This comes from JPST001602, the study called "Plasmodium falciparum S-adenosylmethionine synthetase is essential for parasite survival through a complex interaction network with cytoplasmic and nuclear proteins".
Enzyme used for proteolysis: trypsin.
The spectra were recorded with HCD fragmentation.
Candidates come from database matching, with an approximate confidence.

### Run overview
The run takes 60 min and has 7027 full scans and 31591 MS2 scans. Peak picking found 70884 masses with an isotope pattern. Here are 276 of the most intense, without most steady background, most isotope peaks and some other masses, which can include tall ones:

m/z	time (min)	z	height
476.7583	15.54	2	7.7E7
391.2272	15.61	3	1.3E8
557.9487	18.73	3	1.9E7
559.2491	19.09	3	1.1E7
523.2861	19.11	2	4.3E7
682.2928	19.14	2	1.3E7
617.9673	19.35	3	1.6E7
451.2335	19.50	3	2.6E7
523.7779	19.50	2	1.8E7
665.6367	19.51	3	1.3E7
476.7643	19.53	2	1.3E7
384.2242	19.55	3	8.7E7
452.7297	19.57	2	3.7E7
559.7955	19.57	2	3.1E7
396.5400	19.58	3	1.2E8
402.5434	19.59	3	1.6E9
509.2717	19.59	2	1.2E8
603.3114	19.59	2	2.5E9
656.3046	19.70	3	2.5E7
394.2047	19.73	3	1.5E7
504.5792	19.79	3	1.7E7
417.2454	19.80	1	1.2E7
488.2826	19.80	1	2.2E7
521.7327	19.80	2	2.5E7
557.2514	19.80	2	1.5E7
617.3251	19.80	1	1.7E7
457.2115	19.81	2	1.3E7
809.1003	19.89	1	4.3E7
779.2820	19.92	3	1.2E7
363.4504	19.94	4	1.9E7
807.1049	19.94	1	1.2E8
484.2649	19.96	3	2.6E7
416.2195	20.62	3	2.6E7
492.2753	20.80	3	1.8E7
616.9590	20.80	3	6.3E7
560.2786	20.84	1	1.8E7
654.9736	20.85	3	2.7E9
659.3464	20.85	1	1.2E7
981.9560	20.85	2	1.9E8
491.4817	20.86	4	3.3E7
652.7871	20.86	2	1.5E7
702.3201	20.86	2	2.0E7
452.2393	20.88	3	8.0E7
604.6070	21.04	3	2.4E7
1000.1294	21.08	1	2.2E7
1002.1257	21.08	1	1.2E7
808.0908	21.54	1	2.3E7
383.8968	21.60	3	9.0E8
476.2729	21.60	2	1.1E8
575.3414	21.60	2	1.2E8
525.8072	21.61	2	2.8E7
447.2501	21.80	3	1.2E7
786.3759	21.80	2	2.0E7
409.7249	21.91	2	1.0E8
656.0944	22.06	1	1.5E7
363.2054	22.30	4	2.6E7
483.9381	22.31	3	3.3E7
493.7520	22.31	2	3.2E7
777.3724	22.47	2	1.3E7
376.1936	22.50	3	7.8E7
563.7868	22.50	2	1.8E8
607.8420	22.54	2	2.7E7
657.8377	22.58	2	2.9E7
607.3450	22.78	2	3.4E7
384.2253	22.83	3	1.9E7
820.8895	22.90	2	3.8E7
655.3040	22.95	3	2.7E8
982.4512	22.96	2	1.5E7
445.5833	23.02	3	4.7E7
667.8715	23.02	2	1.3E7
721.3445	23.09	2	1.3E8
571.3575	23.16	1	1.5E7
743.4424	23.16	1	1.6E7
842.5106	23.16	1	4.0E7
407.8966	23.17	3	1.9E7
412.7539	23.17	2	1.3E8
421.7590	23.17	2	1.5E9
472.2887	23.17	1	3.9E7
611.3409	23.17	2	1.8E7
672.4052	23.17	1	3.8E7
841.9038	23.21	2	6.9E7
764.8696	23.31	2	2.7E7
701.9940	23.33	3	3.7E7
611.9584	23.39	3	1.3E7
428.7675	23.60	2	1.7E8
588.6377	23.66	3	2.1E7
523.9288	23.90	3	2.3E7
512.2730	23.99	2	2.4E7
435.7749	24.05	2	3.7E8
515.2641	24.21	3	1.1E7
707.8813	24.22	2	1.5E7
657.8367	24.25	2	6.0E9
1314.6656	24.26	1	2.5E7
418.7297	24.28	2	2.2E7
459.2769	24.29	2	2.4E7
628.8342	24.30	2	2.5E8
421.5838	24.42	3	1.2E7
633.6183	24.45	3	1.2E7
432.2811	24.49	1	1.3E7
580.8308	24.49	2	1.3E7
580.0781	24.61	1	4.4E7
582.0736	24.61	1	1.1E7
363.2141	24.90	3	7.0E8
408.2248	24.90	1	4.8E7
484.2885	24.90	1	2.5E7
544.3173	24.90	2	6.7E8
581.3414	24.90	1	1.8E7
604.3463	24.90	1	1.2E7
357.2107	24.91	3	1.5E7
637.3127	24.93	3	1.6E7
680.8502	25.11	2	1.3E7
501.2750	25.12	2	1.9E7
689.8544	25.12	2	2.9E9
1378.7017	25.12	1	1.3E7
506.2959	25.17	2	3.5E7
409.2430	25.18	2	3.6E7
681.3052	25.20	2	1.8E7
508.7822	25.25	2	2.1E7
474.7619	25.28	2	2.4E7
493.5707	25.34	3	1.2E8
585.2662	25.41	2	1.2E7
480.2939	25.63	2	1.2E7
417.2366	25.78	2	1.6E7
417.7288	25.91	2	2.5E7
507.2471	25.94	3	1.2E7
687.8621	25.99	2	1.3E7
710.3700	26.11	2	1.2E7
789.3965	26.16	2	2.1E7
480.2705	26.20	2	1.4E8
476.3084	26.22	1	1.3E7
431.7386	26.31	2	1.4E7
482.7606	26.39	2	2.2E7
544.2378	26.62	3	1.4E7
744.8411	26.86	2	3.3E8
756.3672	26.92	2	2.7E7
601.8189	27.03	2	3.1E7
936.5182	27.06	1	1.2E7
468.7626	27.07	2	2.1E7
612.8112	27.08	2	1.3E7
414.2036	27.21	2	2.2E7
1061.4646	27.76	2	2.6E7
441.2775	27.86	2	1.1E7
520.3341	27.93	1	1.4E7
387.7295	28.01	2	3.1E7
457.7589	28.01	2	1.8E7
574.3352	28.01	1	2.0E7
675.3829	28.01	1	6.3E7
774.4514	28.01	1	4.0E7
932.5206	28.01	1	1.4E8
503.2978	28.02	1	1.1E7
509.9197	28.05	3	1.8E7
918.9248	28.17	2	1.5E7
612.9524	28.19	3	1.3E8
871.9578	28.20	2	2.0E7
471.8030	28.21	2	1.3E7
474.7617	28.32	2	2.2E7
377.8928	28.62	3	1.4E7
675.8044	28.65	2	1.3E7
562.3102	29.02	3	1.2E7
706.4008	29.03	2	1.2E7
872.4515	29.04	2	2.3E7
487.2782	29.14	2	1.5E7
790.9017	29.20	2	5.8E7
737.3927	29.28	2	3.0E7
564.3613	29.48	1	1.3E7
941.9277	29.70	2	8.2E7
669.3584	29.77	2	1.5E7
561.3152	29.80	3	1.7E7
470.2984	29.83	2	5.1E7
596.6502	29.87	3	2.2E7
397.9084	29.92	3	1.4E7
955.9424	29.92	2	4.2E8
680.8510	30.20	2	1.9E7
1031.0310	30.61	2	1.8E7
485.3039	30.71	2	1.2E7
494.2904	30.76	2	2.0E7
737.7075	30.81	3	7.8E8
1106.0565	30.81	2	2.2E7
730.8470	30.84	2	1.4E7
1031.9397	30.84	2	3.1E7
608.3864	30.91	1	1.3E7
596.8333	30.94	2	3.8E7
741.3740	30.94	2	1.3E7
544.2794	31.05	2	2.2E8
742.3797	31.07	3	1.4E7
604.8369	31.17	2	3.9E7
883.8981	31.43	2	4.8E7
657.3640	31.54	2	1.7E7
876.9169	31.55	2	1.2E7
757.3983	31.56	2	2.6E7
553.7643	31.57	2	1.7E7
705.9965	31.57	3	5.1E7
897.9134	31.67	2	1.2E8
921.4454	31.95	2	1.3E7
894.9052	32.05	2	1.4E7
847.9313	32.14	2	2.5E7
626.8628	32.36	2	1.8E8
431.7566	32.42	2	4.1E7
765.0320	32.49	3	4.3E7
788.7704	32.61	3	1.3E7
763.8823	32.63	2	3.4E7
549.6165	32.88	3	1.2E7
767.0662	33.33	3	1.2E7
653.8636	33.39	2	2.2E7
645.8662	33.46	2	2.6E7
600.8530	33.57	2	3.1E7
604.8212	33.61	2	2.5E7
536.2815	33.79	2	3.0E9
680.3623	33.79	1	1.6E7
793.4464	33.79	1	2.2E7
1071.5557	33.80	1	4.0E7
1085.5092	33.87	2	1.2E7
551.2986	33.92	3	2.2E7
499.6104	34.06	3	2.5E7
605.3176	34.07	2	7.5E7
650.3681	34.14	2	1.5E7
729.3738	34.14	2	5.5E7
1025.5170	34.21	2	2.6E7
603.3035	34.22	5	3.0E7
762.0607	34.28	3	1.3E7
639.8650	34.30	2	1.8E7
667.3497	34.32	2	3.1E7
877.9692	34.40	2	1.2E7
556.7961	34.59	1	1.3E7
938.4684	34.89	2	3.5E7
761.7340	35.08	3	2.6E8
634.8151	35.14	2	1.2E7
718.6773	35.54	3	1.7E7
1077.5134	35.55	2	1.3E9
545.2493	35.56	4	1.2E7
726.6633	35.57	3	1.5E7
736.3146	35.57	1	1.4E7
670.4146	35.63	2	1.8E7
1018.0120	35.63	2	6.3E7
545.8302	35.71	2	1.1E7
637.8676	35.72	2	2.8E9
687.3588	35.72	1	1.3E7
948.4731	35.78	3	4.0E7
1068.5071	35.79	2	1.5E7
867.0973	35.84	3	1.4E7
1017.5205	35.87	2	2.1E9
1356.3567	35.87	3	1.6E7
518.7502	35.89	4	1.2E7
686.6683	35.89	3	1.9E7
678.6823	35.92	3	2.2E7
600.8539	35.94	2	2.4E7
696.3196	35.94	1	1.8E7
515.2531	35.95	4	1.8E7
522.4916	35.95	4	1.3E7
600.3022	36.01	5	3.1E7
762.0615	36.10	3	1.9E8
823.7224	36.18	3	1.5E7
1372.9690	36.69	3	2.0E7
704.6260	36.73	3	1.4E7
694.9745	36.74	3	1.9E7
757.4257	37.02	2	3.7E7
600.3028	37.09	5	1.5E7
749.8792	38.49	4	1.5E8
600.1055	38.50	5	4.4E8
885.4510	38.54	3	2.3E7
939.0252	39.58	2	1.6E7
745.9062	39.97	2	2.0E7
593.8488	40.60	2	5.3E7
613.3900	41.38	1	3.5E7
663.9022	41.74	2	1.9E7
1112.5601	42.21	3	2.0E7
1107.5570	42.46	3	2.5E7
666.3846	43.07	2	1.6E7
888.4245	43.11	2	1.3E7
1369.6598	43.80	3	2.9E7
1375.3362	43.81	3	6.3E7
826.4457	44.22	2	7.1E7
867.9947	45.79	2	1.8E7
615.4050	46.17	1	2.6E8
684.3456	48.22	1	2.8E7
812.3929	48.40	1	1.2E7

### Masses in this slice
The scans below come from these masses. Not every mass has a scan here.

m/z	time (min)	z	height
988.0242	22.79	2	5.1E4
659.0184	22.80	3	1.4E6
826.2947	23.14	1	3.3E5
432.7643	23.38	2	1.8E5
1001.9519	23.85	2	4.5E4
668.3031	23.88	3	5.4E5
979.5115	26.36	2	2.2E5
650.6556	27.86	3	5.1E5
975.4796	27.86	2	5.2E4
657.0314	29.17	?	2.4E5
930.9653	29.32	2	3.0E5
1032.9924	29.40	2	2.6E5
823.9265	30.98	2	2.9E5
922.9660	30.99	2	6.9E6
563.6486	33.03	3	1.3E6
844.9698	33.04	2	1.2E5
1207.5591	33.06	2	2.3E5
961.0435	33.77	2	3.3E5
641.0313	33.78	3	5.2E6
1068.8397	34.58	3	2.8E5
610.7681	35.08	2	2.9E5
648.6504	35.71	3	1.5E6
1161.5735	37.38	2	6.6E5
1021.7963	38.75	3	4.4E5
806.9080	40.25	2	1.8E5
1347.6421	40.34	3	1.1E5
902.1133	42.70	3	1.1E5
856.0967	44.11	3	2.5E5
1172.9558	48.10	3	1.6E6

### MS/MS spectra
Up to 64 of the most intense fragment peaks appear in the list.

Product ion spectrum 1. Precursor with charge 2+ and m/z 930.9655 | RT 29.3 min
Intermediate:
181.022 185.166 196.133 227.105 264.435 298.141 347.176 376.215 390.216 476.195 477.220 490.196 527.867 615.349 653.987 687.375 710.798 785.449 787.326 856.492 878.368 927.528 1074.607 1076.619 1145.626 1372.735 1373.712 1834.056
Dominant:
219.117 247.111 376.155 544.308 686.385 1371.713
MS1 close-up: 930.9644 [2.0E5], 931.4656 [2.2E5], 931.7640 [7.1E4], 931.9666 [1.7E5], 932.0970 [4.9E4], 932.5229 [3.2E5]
Sequence: M[+15.9949]VENPEAFAAVAAPASAAK, probability 0.99
Labelled peaks: 219.117 -> a2, 227.105 -> internal PE, 247.111 -> b2, 298.141 -> internal PEA, 376.155 -> b3, 376.215 -> y4, 490.196 -> b4, 544.308 -> y6, 615.349 -> y7, 686.385 -> y8, 785.449 -> y9, 787.326 -> b7, 856.492 -> y10, 927.528 -> y11, 1074.607 -> y12, 1145.626 -> y13, 1371.713 -> y15

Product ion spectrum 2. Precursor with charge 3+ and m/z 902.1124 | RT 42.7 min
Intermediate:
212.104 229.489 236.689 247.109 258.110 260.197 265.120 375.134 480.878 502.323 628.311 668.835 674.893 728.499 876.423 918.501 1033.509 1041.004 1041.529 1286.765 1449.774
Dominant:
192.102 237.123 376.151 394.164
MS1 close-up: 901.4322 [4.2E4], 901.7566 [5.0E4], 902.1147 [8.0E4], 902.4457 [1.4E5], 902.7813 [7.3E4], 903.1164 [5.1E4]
Sequence: YTEMVNMEQEYLDSDKLIELLK, probability 0.90
Labelled peaks: 237.123 -> a2, 247.109 -> b2-H2O, 258.110 -> internal EQ, 260.197 -> y2, 265.120 -> b2, 375.134 -> internal NME, 376.151 -> b3-H2O, 394.164 -> b3, 502.323 -> y4, 728.499 -> y6, 918.501 -> y15++, 1286.765 -> y11

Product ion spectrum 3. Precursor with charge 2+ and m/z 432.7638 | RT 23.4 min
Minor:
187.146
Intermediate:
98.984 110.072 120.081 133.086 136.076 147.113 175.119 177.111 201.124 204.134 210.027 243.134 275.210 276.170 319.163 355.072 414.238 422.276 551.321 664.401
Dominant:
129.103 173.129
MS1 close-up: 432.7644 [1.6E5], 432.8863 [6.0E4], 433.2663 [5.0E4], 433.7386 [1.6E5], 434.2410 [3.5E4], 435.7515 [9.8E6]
Sequence: SLLEFKK, probability 0.95
Labelled peaks: 120.081 -> imm(F), 129.103 -> y1-H2O, 147.113 -> y1, 173.129 -> a2, 201.124 -> b2, 243.134 -> internal LE, 275.210 -> y2, 276.170 -> internal FK, 422.276 -> y3, 551.321 -> y4, 664.401 -> y5

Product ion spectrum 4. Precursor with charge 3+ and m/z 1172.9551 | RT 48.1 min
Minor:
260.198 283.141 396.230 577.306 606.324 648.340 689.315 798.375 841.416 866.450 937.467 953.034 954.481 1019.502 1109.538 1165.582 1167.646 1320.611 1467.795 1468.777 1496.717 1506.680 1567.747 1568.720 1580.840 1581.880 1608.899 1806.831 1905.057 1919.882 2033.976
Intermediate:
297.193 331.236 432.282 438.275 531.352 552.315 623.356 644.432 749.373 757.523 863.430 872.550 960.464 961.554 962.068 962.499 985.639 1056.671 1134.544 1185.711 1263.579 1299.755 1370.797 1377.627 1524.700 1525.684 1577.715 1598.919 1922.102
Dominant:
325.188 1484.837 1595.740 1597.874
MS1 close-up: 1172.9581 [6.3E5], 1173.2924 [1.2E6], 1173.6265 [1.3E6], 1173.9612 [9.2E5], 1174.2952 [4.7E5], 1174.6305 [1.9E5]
Sequence: KYGIDATNVGDEGGFAPNILNANEALDLLVTAIK, probability 0.90
Labelled peaks: 260.198 -> y2, 283.141 -> internal APN, 325.188 -> internal PNI, 331.236 -> y3, 432.282 -> y4, 438.275 -> internal PNIL, 531.352 -> y5, 552.315 -> internal PNILN, 577.306 -> b5, 623.356 -> internal PNILNA, 644.432 -> y6, 648.340 -> b6, 689.315 -> b14++, 757.523 -> y7, 798.375 -> b16++, 863.430 -> b8, 872.550 -> y8, 953.034 -> y18-NH3++, 960.464 -> b19++, 961.554 -> y18++, 962.499 -> b9, 985.639 -> y9, 1056.671 -> y10, 1109.538 -> b22++, 1134.544 -> b11, 1185.711 -> y11, 1263.579 -> b12, 1299.755 -> y12, 1320.611 -> b13, 1370.797 -> y13, 1377.627 -> b14, 1467.795 -> y14-NH3, 1484.837 -> y14, 1506.680 -> b15-H2O, 1524.700 -> b15, 1567.747 -> a16, 1577.715 -> b16-H2O, 1595.740 -> b16, 1806.831 -> b18, 1905.057 -> y18-NH3, 1922.102 -> y18

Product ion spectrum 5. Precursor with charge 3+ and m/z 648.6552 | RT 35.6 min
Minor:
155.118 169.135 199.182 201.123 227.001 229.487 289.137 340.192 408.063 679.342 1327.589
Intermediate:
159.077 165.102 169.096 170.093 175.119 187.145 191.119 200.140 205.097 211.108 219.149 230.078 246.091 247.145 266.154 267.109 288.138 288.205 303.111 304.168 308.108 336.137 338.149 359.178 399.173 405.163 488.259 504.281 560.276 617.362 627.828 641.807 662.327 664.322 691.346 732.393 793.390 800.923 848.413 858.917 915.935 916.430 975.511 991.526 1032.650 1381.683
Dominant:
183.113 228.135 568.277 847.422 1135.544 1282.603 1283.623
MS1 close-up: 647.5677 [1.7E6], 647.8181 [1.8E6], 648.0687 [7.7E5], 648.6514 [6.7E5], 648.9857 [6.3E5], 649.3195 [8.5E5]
Sequence: LNMGFVFC[+57.0215]KDDLSEIR, probability 0.99
Labelled peaks: 175.119 -> y1, 183.113 -> internal LS-H2O, 200.140 -> a2, 201.123 -> internal LS, 205.097 -> internal GF, 211.108 -> b2-NH3, 219.149 -> internal FV-CO, 228.135 -> b2, 246.091 -> internal NM, 247.145 -> internal FV, 288.205 -> y2, 303.111 -> internal NMG, 304.168 -> internal GFV, 308.108 -> internal FC[+57.0215], 336.137 -> internal MGF, 359.178 -> b3, 399.173 -> b4-NH3, 488.259 -> y8++, 504.281 -> y4, 568.277 -> y9++, 617.362 -> y5, 641.807 -> y10++, 662.327 -> b6, 691.346 -> y11++, 732.393 -> y6, 793.390 -> y13++, 847.422 -> y7, 858.917 -> y14++, 915.935 -> y15++, 916.430 -> y15++ isotope, 975.511 -> y8, 1135.544 -> y9, 1282.603 -> y10, 1327.589 -> b11, 1381.683 -> y11

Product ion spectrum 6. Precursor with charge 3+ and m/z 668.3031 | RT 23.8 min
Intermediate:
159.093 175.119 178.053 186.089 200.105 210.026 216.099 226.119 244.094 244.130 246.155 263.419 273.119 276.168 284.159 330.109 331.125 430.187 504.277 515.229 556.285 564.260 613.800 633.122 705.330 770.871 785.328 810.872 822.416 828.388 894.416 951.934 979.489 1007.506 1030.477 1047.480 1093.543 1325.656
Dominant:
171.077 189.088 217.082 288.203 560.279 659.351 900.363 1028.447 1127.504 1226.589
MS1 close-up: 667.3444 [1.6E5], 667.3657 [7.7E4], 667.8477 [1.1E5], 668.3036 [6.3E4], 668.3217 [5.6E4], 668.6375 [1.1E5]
Sequence: TDMDNTVVVKDYNSMDR, probability 0.99
Labelled peaks: 175.119 -> y1, 189.088 -> a2, 216.099 -> internal NT, 217.082 -> b2, 244.130 -> internal KD, 273.119 -> y2-NH3, 330.109 -> b3-H2O, 331.125 -> internal DNT, 564.260 -> y9++, 613.800 -> y10++, 705.330 -> y12-NH3++, 770.871 -> y13++, 785.328 -> y6, 828.388 -> y14++, 900.363 -> y7, 1028.447 -> y8, 1127.504 -> y9, 1226.589 -> y10, 1325.656 -> y11

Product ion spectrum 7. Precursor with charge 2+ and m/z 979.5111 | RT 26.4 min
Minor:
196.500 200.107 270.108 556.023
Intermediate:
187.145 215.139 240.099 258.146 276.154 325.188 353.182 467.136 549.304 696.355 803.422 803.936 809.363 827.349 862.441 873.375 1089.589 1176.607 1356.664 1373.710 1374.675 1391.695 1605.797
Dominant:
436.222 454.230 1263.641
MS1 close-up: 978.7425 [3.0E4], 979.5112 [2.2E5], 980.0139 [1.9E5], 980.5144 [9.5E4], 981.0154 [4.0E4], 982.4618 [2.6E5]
Sequence: [-17.0265]-QQITIQSSGGLSKEEIEK, probability 0.99
Labelled peaks: 187.145 -> internal IT-CO, 215.139 -> internal IT, 240.099 -> b2, 258.146 -> y2-H2O, 276.154 -> y2, 325.188 -> a3, 353.182 -> b3, 436.222 -> b4-H2O, 454.230 -> b4, 549.304 -> b5-H2O, 696.355 -> y13++, 803.422 -> y15++, 862.441 -> y7, 1089.589 -> y10, 1176.607 -> y11, 1263.641 -> y12, 1373.710 -> y13-H2O, 1374.675 -> y13-NH3, 1391.695 -> y13

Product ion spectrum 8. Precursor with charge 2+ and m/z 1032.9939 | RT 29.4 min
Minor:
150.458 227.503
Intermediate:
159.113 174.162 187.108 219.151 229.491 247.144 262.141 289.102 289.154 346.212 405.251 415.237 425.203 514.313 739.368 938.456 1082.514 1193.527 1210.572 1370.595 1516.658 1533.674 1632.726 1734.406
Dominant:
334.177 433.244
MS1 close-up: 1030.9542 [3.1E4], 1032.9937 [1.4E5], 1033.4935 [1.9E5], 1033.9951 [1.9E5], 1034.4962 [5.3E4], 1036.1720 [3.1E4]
Sequence: SVFVVYC[+57.0215]QGSAQSNIYDK, probability 0.99
Labelled peaks: 159.113 -> a2, 187.108 -> b2, 219.151 -> internal VF-CO, 247.144 -> internal VF, 262.141 -> y2, 334.177 -> b3, 346.212 -> internal VFV, 405.251 -> a4, 415.237 -> b4-H2O, 425.203 -> y3, 433.244 -> b4, 739.368 -> y6, 938.456 -> y8, 1082.514 -> y10, 1193.527 -> y11-NH3, 1210.572 -> y11, 1370.595 -> y12, 1516.658 -> y13-NH3, 1533.674 -> y13, 1632.726 -> y14

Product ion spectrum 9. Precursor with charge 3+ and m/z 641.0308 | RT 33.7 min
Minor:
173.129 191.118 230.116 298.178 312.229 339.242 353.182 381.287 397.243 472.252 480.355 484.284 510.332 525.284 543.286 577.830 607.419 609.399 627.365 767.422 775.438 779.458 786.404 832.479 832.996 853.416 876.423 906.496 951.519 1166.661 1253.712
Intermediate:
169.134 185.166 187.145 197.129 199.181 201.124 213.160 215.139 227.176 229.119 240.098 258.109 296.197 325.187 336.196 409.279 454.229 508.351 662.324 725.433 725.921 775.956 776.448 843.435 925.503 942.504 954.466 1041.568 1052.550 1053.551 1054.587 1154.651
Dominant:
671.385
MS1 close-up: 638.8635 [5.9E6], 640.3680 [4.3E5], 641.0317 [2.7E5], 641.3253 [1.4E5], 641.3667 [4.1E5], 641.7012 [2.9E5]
Sequence: EQITPVVLVVGDPGRVDK, probability 0.99
Labelled peaks: 169.134 -> internal PV-CO, 185.166 -> internal VL-CO, 187.145 -> internal IT-CO, 197.129 -> internal PV, 213.160 -> internal VL, 215.139 -> internal IT, 230.116 -> a2, 240.098 -> b2-H2O, 258.109 -> b2, 296.197 -> internal PVV, 298.178 -> internal TPV, 312.229 -> internal VVL, 336.196 -> y6++, 353.182 -> b3-H2O, 397.243 -> internal TPVV, 409.279 -> internal PVVL, 454.229 -> b4-H2O, 508.351 -> internal PVVLV, 577.830 -> y11++, 607.419 -> internal PVVLVV, 627.365 -> y12++, 671.385 -> y6, 725.433 -> y14++, 767.422 -> b7, 775.956 -> y15++, 786.404 -> y7, 832.479 -> y16++, 843.435 -> y8, 942.504 -> y9, 1041.568 -> y10, 1154.651 -> y11, 1253.712 -> y12

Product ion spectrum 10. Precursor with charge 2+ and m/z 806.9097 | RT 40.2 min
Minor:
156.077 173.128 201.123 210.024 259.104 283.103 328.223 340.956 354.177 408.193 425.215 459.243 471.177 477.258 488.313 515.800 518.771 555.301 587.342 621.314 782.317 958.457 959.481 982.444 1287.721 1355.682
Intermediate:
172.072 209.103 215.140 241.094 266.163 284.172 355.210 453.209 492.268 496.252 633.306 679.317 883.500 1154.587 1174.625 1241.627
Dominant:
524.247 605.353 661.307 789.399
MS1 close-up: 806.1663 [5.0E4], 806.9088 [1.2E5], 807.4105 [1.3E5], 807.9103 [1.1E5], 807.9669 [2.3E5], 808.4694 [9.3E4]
Sequence: NGSLSPVC[+57.0215]FYDLIK, probability 0.90
Labelled peaks: 172.072 -> b2, 241.094 -> b3-H2O, 259.104 -> b3, 354.177 -> b4-H2O, 488.313 -> y4, 621.314 -> y10++, 958.457 -> y7, 1154.587 -> y9, 1241.627 -> y10

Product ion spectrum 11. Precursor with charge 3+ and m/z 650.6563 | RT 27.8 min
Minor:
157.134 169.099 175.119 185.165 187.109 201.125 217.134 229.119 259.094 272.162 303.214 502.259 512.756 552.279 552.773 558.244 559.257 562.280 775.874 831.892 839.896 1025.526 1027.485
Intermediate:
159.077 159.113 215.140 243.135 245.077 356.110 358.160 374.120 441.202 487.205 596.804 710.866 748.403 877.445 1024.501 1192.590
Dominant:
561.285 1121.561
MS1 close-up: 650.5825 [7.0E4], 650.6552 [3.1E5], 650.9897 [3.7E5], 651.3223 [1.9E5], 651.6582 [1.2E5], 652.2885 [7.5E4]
Sequence: SAIEEDIAPFETNTEKR, probability 0.99
Labelled peaks: 159.077 -> b2, 169.099 -> internal AP, 175.119 -> y1, 201.125 -> internal DI-CO, 215.140 -> internal IE-CO, 229.119 -> internal DI, 243.135 -> internal IE, 245.077 -> internal ED, 259.094 -> internal EE, 272.162 -> b3, 303.214 -> y2, 356.110 -> internal EED-H2O, 358.160 -> internal EDI, 374.120 -> internal EED, 487.205 -> internal IEED, 512.756 -> y8++, 552.279 -> y9-H2O++, 552.773 -> y9-NH3++, 561.285 -> y9++, 596.804 -> y10++, 710.866 -> y12++, 748.403 -> y6, 839.896 -> y14++, 877.445 -> y7, 1024.501 -> y8, 1121.561 -> y9, 1192.590 -> y10

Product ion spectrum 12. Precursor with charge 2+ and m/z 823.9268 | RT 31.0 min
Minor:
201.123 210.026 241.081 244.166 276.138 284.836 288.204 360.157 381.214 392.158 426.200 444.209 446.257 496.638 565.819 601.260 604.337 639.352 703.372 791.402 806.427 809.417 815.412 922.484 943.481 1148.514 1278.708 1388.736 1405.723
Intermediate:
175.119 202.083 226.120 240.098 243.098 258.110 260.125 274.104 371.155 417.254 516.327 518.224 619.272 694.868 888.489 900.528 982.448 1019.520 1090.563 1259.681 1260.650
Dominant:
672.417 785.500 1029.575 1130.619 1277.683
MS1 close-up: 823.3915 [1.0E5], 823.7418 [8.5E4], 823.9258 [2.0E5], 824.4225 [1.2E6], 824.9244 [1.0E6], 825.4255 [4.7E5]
Sequence: SADIGIAMGINGTEVAK, probability 0.90
Labelled peaks: 201.123 -> y2-NH3, 274.104 -> b3, 426.200 -> b5-H2O, 444.209 -> b5, 446.257 -> y4, 604.337 -> y6, 815.412 -> precursor-NH3++, 888.489 -> y9, 1019.520 -> y10, 1090.563 -> y11, 1260.650 -> y13

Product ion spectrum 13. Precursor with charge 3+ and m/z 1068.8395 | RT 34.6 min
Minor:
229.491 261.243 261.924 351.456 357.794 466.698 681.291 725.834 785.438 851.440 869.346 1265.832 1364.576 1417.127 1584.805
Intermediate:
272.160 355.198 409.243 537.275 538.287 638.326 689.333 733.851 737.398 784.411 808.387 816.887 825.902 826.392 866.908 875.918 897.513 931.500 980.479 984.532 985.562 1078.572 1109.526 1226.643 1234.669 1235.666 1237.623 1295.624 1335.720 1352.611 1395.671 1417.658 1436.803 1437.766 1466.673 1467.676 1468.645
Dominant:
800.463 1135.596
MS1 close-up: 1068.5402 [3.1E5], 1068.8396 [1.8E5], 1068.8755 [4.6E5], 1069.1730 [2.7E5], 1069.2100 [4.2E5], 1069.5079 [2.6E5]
Sequence: TGITEDNYNDRLNDEDINQSIFVEYVK, probability 0.90
Labelled peaks: 272.160 -> b3, 355.198 -> b4-H2O, 409.243 -> y3, 538.287 -> y4, 784.411 -> y6, 897.513 -> y7, 984.532 -> y8, 1226.643 -> y10
Likely interfering peptide: HQGTITVNEEGTQATTVTTVGFMPLSTQVR, charge 3, m/z 1068.54; its peaks: 537.275 -> b5, 638.326 -> b6, 737.398 -> b7, 800.463 -> y7, 851.440 -> b8, 931.500 -> y8, 980.479 -> b9, 1078.572 -> y9, 1109.526 -> b10, 1135.596 -> y10

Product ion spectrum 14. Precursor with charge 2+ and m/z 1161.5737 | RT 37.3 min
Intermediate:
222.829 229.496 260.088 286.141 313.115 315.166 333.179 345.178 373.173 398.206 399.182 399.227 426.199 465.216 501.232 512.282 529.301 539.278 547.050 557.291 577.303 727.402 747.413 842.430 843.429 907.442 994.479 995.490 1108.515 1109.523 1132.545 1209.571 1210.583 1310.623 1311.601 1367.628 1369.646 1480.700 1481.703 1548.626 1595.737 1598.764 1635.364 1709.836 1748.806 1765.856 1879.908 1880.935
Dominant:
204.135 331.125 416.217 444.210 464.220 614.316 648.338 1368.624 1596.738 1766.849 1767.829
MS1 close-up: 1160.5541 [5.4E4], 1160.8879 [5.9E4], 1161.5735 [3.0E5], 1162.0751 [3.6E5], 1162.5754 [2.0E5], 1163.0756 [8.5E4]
Sequence: ASGDIIGIDLGTTNSC[+57.0215]VAIMEGK, probability 0.99
Labelled peaks: 204.135 -> y2, 260.088 -> internal SGD, 286.141 -> internal GDI, 313.115 -> b4-H2O, 315.166 -> y3-H2O, 331.125 -> b4, 333.179 -> y3, 373.173 -> internal SGDI, 399.227 -> internal GDII, 416.217 -> a5, 426.199 -> b5-H2O, 444.210 -> b5, 464.220 -> y4, 529.301 -> a6, 539.278 -> b6-H2O, 557.291 -> b6, 577.303 -> y5, 614.316 -> b7, 648.338 -> y6, 727.402 -> b8, 747.413 -> y7, 842.430 -> b9, 907.442 -> y8, 994.479 -> y9, 995.490 -> y9 isotope, 1108.515 -> y10, 1109.523 -> y10 isotope, 1209.571 -> y11, 1310.623 -> y12, 1367.628 -> y13, 1368.624 -> y13 isotope, 1480.700 -> y14, 1481.703 -> y14 isotope, 1595.737 -> y15, 1748.806 -> y17-NH3, 1765.856 -> y17

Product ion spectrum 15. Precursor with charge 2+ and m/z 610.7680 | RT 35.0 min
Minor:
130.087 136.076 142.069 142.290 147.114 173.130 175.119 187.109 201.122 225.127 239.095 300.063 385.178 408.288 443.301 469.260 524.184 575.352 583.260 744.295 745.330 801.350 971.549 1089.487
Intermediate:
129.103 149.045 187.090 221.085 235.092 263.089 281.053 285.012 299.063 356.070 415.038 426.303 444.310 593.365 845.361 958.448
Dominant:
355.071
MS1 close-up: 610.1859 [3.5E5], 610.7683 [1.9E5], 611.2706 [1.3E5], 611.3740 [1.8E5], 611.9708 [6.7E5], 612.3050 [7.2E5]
Sequence: MMITC[+57.0215]DFFR, probability 0.99
Labelled peaks: 175.119 -> y1, 235.092 -> a2, 263.089 -> b2, 469.260 -> y3, 524.184 -> internal TC[+57.0215]DF, 845.361 -> y6, 958.448 -> y7, 1089.487 -> y8

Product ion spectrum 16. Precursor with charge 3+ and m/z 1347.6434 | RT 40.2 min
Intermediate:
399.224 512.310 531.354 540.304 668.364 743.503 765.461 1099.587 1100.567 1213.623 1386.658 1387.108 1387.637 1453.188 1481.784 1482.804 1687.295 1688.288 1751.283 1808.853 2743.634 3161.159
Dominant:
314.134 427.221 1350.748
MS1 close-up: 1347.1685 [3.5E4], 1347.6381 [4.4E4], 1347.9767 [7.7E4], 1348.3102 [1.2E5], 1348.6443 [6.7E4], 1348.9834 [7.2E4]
Sequence: SPELIGAGDQGIMFGYATDETENYMPLTHHYATLLGK, probability 0.90
Labelled peaks: 314.134 -> b3, 399.224 -> a4, 427.221 -> b4, 512.310 -> a5, 531.354 -> y5, 540.304 -> b5, 668.364 -> b7, 765.461 -> y7, 1350.748 -> y12, 1386.658 -> y24++, 1481.784 -> y13, 1687.295 -> y30++, 1751.283 -> y32++, 1808.853 -> b18

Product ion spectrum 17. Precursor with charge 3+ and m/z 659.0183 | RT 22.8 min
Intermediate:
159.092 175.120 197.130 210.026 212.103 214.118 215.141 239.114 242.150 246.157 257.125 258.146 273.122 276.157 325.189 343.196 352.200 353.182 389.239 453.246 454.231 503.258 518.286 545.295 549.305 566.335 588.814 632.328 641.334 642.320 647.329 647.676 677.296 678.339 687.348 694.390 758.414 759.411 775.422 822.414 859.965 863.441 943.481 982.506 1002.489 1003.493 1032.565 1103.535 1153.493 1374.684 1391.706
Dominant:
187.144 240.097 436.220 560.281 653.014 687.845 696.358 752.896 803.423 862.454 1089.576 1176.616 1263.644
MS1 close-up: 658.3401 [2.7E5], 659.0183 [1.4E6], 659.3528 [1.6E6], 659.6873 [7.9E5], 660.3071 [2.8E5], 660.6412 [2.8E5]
Against scan 7, the neutral mass is about 17.03 Da heavier. Recurring here: scan 7's y2, y7, y10, y11, y12, y13, y13++ and y15++. Moved by the same mass: that scan's b2 to 257.125.
Sequence: QQITIQSSGGLSKEEIEK, probability 0.99
Labelled peaks: 187.144 -> internal IT-CO, 197.130 -> internal IT-H2O, 215.141 -> internal IT, 239.114 -> b2-H2O, 240.097 -> b2-NH3, 242.150 -> internal QI, 257.125 -> b2, 258.146 -> y2-H2O, 276.157 -> y2, 325.189 -> internal QIT-H2O, 343.196 -> internal QIT, 352.200 -> b3-H2O, 353.182 -> b3-NH3, 389.239 -> y3, 453.246 -> b4-H2O, 454.231 -> b4-NH3, 518.286 -> y4, 545.295 -> y10++, 566.335 -> b5-H2O, 588.814 -> y11++, 632.328 -> y12++, 647.329 -> y5, 653.014 -> precursor-H2O+++, 687.348 -> y13-H2O++, 687.845 -> y13-NH3++, 694.390 -> b6-H2O, 696.358 -> y13++, 752.896 -> y14++, 775.422 -> y6, 803.423 -> y15++, 859.965 -> y16++, 862.454 -> y7, 943.481 -> b9, 982.506 -> b10-H2O, 1032.565 -> y9, 1089.576 -> y10, 1176.616 -> y11, 1263.644 -> y12, 1374.684 -> y13-NH3, 1391.706 -> y13

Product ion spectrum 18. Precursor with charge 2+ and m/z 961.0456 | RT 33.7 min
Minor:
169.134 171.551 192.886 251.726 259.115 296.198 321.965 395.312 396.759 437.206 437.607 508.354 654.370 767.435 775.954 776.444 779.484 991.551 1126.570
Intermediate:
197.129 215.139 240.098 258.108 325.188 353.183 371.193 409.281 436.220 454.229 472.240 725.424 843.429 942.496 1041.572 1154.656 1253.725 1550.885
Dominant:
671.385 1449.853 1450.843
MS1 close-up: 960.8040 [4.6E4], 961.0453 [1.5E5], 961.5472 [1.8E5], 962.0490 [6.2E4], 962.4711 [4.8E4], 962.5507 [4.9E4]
The same neutral mass as scan 9, in a different charge state and at about the same time. Recurring here: scan 9's y6, y8, y9, y10, y11, y12, y14++ and y15++.
Sequence: EQITPVVLVVGDPGRVDK, probability 0.99
Labelled peaks: 169.134 -> internal PV-CO, 197.129 -> internal PV, 215.139 -> internal IT, 240.098 -> b2-H2O, 258.108 -> b2, 296.198 -> internal PVV, 353.183 -> b3-H2O, 371.193 -> b3, 409.281 -> internal PVVL, 454.229 -> b4-H2O, 472.240 -> b4, 508.354 -> internal PVVLV, 671.385 -> y6, 725.424 -> y14++, 767.435 -> b7, 775.954 -> y15++, 843.429 -> y8, 942.496 -> y9, 1041.572 -> y10, 1154.656 -> y11, 1253.725 -> y12, 1449.853 -> y14, 1550.885 -> y15

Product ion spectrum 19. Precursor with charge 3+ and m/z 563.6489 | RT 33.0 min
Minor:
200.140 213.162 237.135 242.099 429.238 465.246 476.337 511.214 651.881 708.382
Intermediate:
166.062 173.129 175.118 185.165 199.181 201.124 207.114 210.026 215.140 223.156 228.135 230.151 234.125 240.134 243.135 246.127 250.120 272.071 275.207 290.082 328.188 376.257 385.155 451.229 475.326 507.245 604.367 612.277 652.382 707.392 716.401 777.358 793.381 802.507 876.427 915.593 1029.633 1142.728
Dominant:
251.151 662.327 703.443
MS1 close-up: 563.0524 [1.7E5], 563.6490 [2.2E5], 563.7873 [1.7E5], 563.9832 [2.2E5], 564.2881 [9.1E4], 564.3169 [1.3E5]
Sequence: GSIEC[+57.0215]LNLVVEVTKK, probability 0.99
Labelled peaks: 230.151 -> a3, 240.134 -> b3-H2O, 275.207 -> y2, 328.188 -> internal VVE, 376.257 -> y3, 429.238 -> internal VEVT, 475.326 -> y4, 604.367 -> y5, 651.881 -> y11++, 652.382 -> y11++ isotope, 703.443 -> y6, 707.392 -> y12-H2O++, 716.401 -> y12++, 802.507 -> y7, 915.593 -> y8, 1029.633 -> y9, 1142.728 -> y10
Likely interfering peptide: LHVDPENFR, charge 2, m/z 563.79; its peaks: 175.118 -> y1, 251.151 -> b2, 465.246 -> b4, 662.327 -> y5, 777.358 -> y6, 876.427 -> y7

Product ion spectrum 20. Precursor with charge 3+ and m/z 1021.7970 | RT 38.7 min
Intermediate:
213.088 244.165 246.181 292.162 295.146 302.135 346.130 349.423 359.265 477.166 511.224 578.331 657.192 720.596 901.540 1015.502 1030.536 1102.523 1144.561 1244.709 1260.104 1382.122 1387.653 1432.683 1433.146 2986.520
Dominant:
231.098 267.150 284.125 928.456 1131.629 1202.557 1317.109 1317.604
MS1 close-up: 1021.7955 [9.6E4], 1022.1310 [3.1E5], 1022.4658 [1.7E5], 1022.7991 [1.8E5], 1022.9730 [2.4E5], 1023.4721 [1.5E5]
Sequence: AETEDDDEDDYTEYKLTESIDNILVK, probability 0.90
Labelled peaks: 246.181 -> y2, 284.125 -> b3-H2O, 302.135 -> b3, 359.265 -> y3, 901.540 -> y8, 1131.629 -> y10, 1144.561 -> y19++, 1244.709 -> y11, 1317.109 -> y22++, 1317.604 -> y22++ isotope

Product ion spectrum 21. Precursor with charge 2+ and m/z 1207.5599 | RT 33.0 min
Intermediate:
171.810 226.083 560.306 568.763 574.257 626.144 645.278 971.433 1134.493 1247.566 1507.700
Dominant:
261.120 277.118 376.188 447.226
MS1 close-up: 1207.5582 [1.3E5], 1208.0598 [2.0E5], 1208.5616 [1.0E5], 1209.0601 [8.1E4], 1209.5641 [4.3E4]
Sequence: FEVAISEMPNKIDC[+57.0215]NEYINQ, probability 0.90
Labelled peaks: 261.120 -> y2, 277.118 -> b2, 376.188 -> b3, 447.226 -> b4, 560.306 -> b5, 1507.700 -> y12

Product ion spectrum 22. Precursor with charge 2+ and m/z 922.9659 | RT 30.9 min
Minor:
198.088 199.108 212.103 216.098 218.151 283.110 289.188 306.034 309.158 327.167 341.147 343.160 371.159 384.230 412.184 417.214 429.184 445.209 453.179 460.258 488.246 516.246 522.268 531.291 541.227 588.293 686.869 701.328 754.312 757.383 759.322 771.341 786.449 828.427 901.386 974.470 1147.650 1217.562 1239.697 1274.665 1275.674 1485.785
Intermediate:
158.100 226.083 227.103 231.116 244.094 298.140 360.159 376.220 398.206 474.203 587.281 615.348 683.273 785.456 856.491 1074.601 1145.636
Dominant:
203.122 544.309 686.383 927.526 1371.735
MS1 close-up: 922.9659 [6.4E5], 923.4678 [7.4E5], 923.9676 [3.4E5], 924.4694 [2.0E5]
Compared with scan 1, this peptide measures about 16.00 Da lighter. The peaks in common include scan 1's y7, y8, y9, y10, y11, y12, y13 and y15. Shifted by that mass: scan 1's b2 to 231.116, b3 to 360.159, b4 to 474.203, b7 to 771.341.
Sequence: MVENPEAFAAVAAPASAAK, probability 0.99
Labelled peaks: 199.108 -> internal PE-CO, 203.122 -> a2, 212.103 -> internal NP, 216.098 -> internal EN-CO, 218.151 -> y2, 226.083 -> internal EN-H2O, 227.103 -> internal PE, 231.116 -> b2, 244.094 -> internal EN, 289.188 -> y3, 298.140 -> internal PEA, 327.167 -> internal APAS, 341.147 -> internal ENP, 343.160 -> internal VEN, 360.159 -> b3, 376.220 -> y4, 384.230 -> y9-H2O++, 398.206 -> internal PASAA, 412.184 -> internal NPEA, 445.209 -> internal PEAF, 474.203 -> b4, 516.246 -> internal PEAFA, 544.309 -> y6, 587.281 -> internal PEAFAA, 615.348 -> y7, 683.273 -> b6-NH3, 686.383 -> y8, 754.312 -> b7-NH3, 771.341 -> b7, 785.456 -> y9, 856.491 -> y10, 901.386 -> b8-NH3, 927.526 -> y11, 1074.601 -> y12, 1145.636 -> y13, 1274.665 -> y14, 1275.674 -> y14 isotope, 1371.735 -> y15, 1485.785 -> y16

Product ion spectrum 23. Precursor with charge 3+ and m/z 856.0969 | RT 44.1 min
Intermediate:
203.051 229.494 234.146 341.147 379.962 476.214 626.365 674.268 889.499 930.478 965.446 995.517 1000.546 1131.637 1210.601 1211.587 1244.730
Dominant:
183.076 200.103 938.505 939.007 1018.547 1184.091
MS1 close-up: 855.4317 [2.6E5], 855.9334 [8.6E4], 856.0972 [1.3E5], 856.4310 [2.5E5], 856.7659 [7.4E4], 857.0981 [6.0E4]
Sequence: AQDDFNPNEYKLIESIDNILSK, probability 0.90
Labelled peaks: 183.076 -> b2-NH3, 200.103 -> b2, 234.146 -> y2, 341.147 -> internal PNE, 889.499 -> y8, 938.505 -> y16++, 939.007 -> y16++ isotope, 995.517 -> y17++, 1000.546 -> y9-H2O, 1018.547 -> y9, 1131.637 -> y10, 1184.091 -> y20++, 1210.601 -> b21++, 1244.730 -> y11

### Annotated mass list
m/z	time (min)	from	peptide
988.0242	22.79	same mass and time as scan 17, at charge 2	QQITIQSSGGLSKEEIEK
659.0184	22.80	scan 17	QQITIQSSGGLSKEEIEK
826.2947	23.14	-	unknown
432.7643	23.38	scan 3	SLLEFKK
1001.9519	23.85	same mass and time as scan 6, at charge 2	TDMDNTVVVKDYNSMDR
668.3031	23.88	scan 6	TDMDNTVVVKDYNSMDR
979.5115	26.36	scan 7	[-17.0265]-QQITIQSSGGLSKEEIEK
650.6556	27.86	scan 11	SAIEEDIAPFETNTEKR
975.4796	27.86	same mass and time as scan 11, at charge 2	SAIEEDIAPFETNTEKR
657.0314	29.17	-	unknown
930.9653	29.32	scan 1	M[+15.9949]VENPEAFAAVAAPASAAK
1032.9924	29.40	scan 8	SVFVVYC[+57.0215]QGSAQSNIYDK
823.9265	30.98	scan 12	SADIGIAMGINGTEVAK
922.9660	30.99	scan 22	MVENPEAFAAVAAPASAAK
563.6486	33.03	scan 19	GSIEC[+57.0215]LNLVVEVTKK
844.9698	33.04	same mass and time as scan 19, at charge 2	GSIEC[+57.0215]LNLVVEVTKK
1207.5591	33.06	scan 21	FEVAISEMPNKIDC[+57.0215]NEYINQ
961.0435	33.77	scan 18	EQITPVVLVVGDPGRVDK
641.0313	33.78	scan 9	EQITPVVLVVGDPGRVDK
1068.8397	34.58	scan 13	TGITEDNYNDRLNDEDINQSIFVEYVK
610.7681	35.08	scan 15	MMITC[+57.0215]DFFR
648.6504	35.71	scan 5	LNMGFVFC[+57.0215]KDDLSEIR
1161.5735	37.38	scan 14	ASGDIIGIDLGTTNSC[+57.0215]VAIMEGK
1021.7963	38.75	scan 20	AETEDDDEDDYTEYKLTESIDNILVK
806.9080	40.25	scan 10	NGSLSPVC[+57.0215]FYDLIK
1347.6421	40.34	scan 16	SPELIGAGDQGIMFGYATDETENYMPLTHHYATLLGK
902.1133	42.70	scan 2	YTEMVNMEQEYLDSDKLIELLK
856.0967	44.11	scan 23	AQDDFNPNEYKLIESIDNILSK
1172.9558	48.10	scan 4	KYGIDATNVGDEGGFAPNILNANEALDLLVTAIK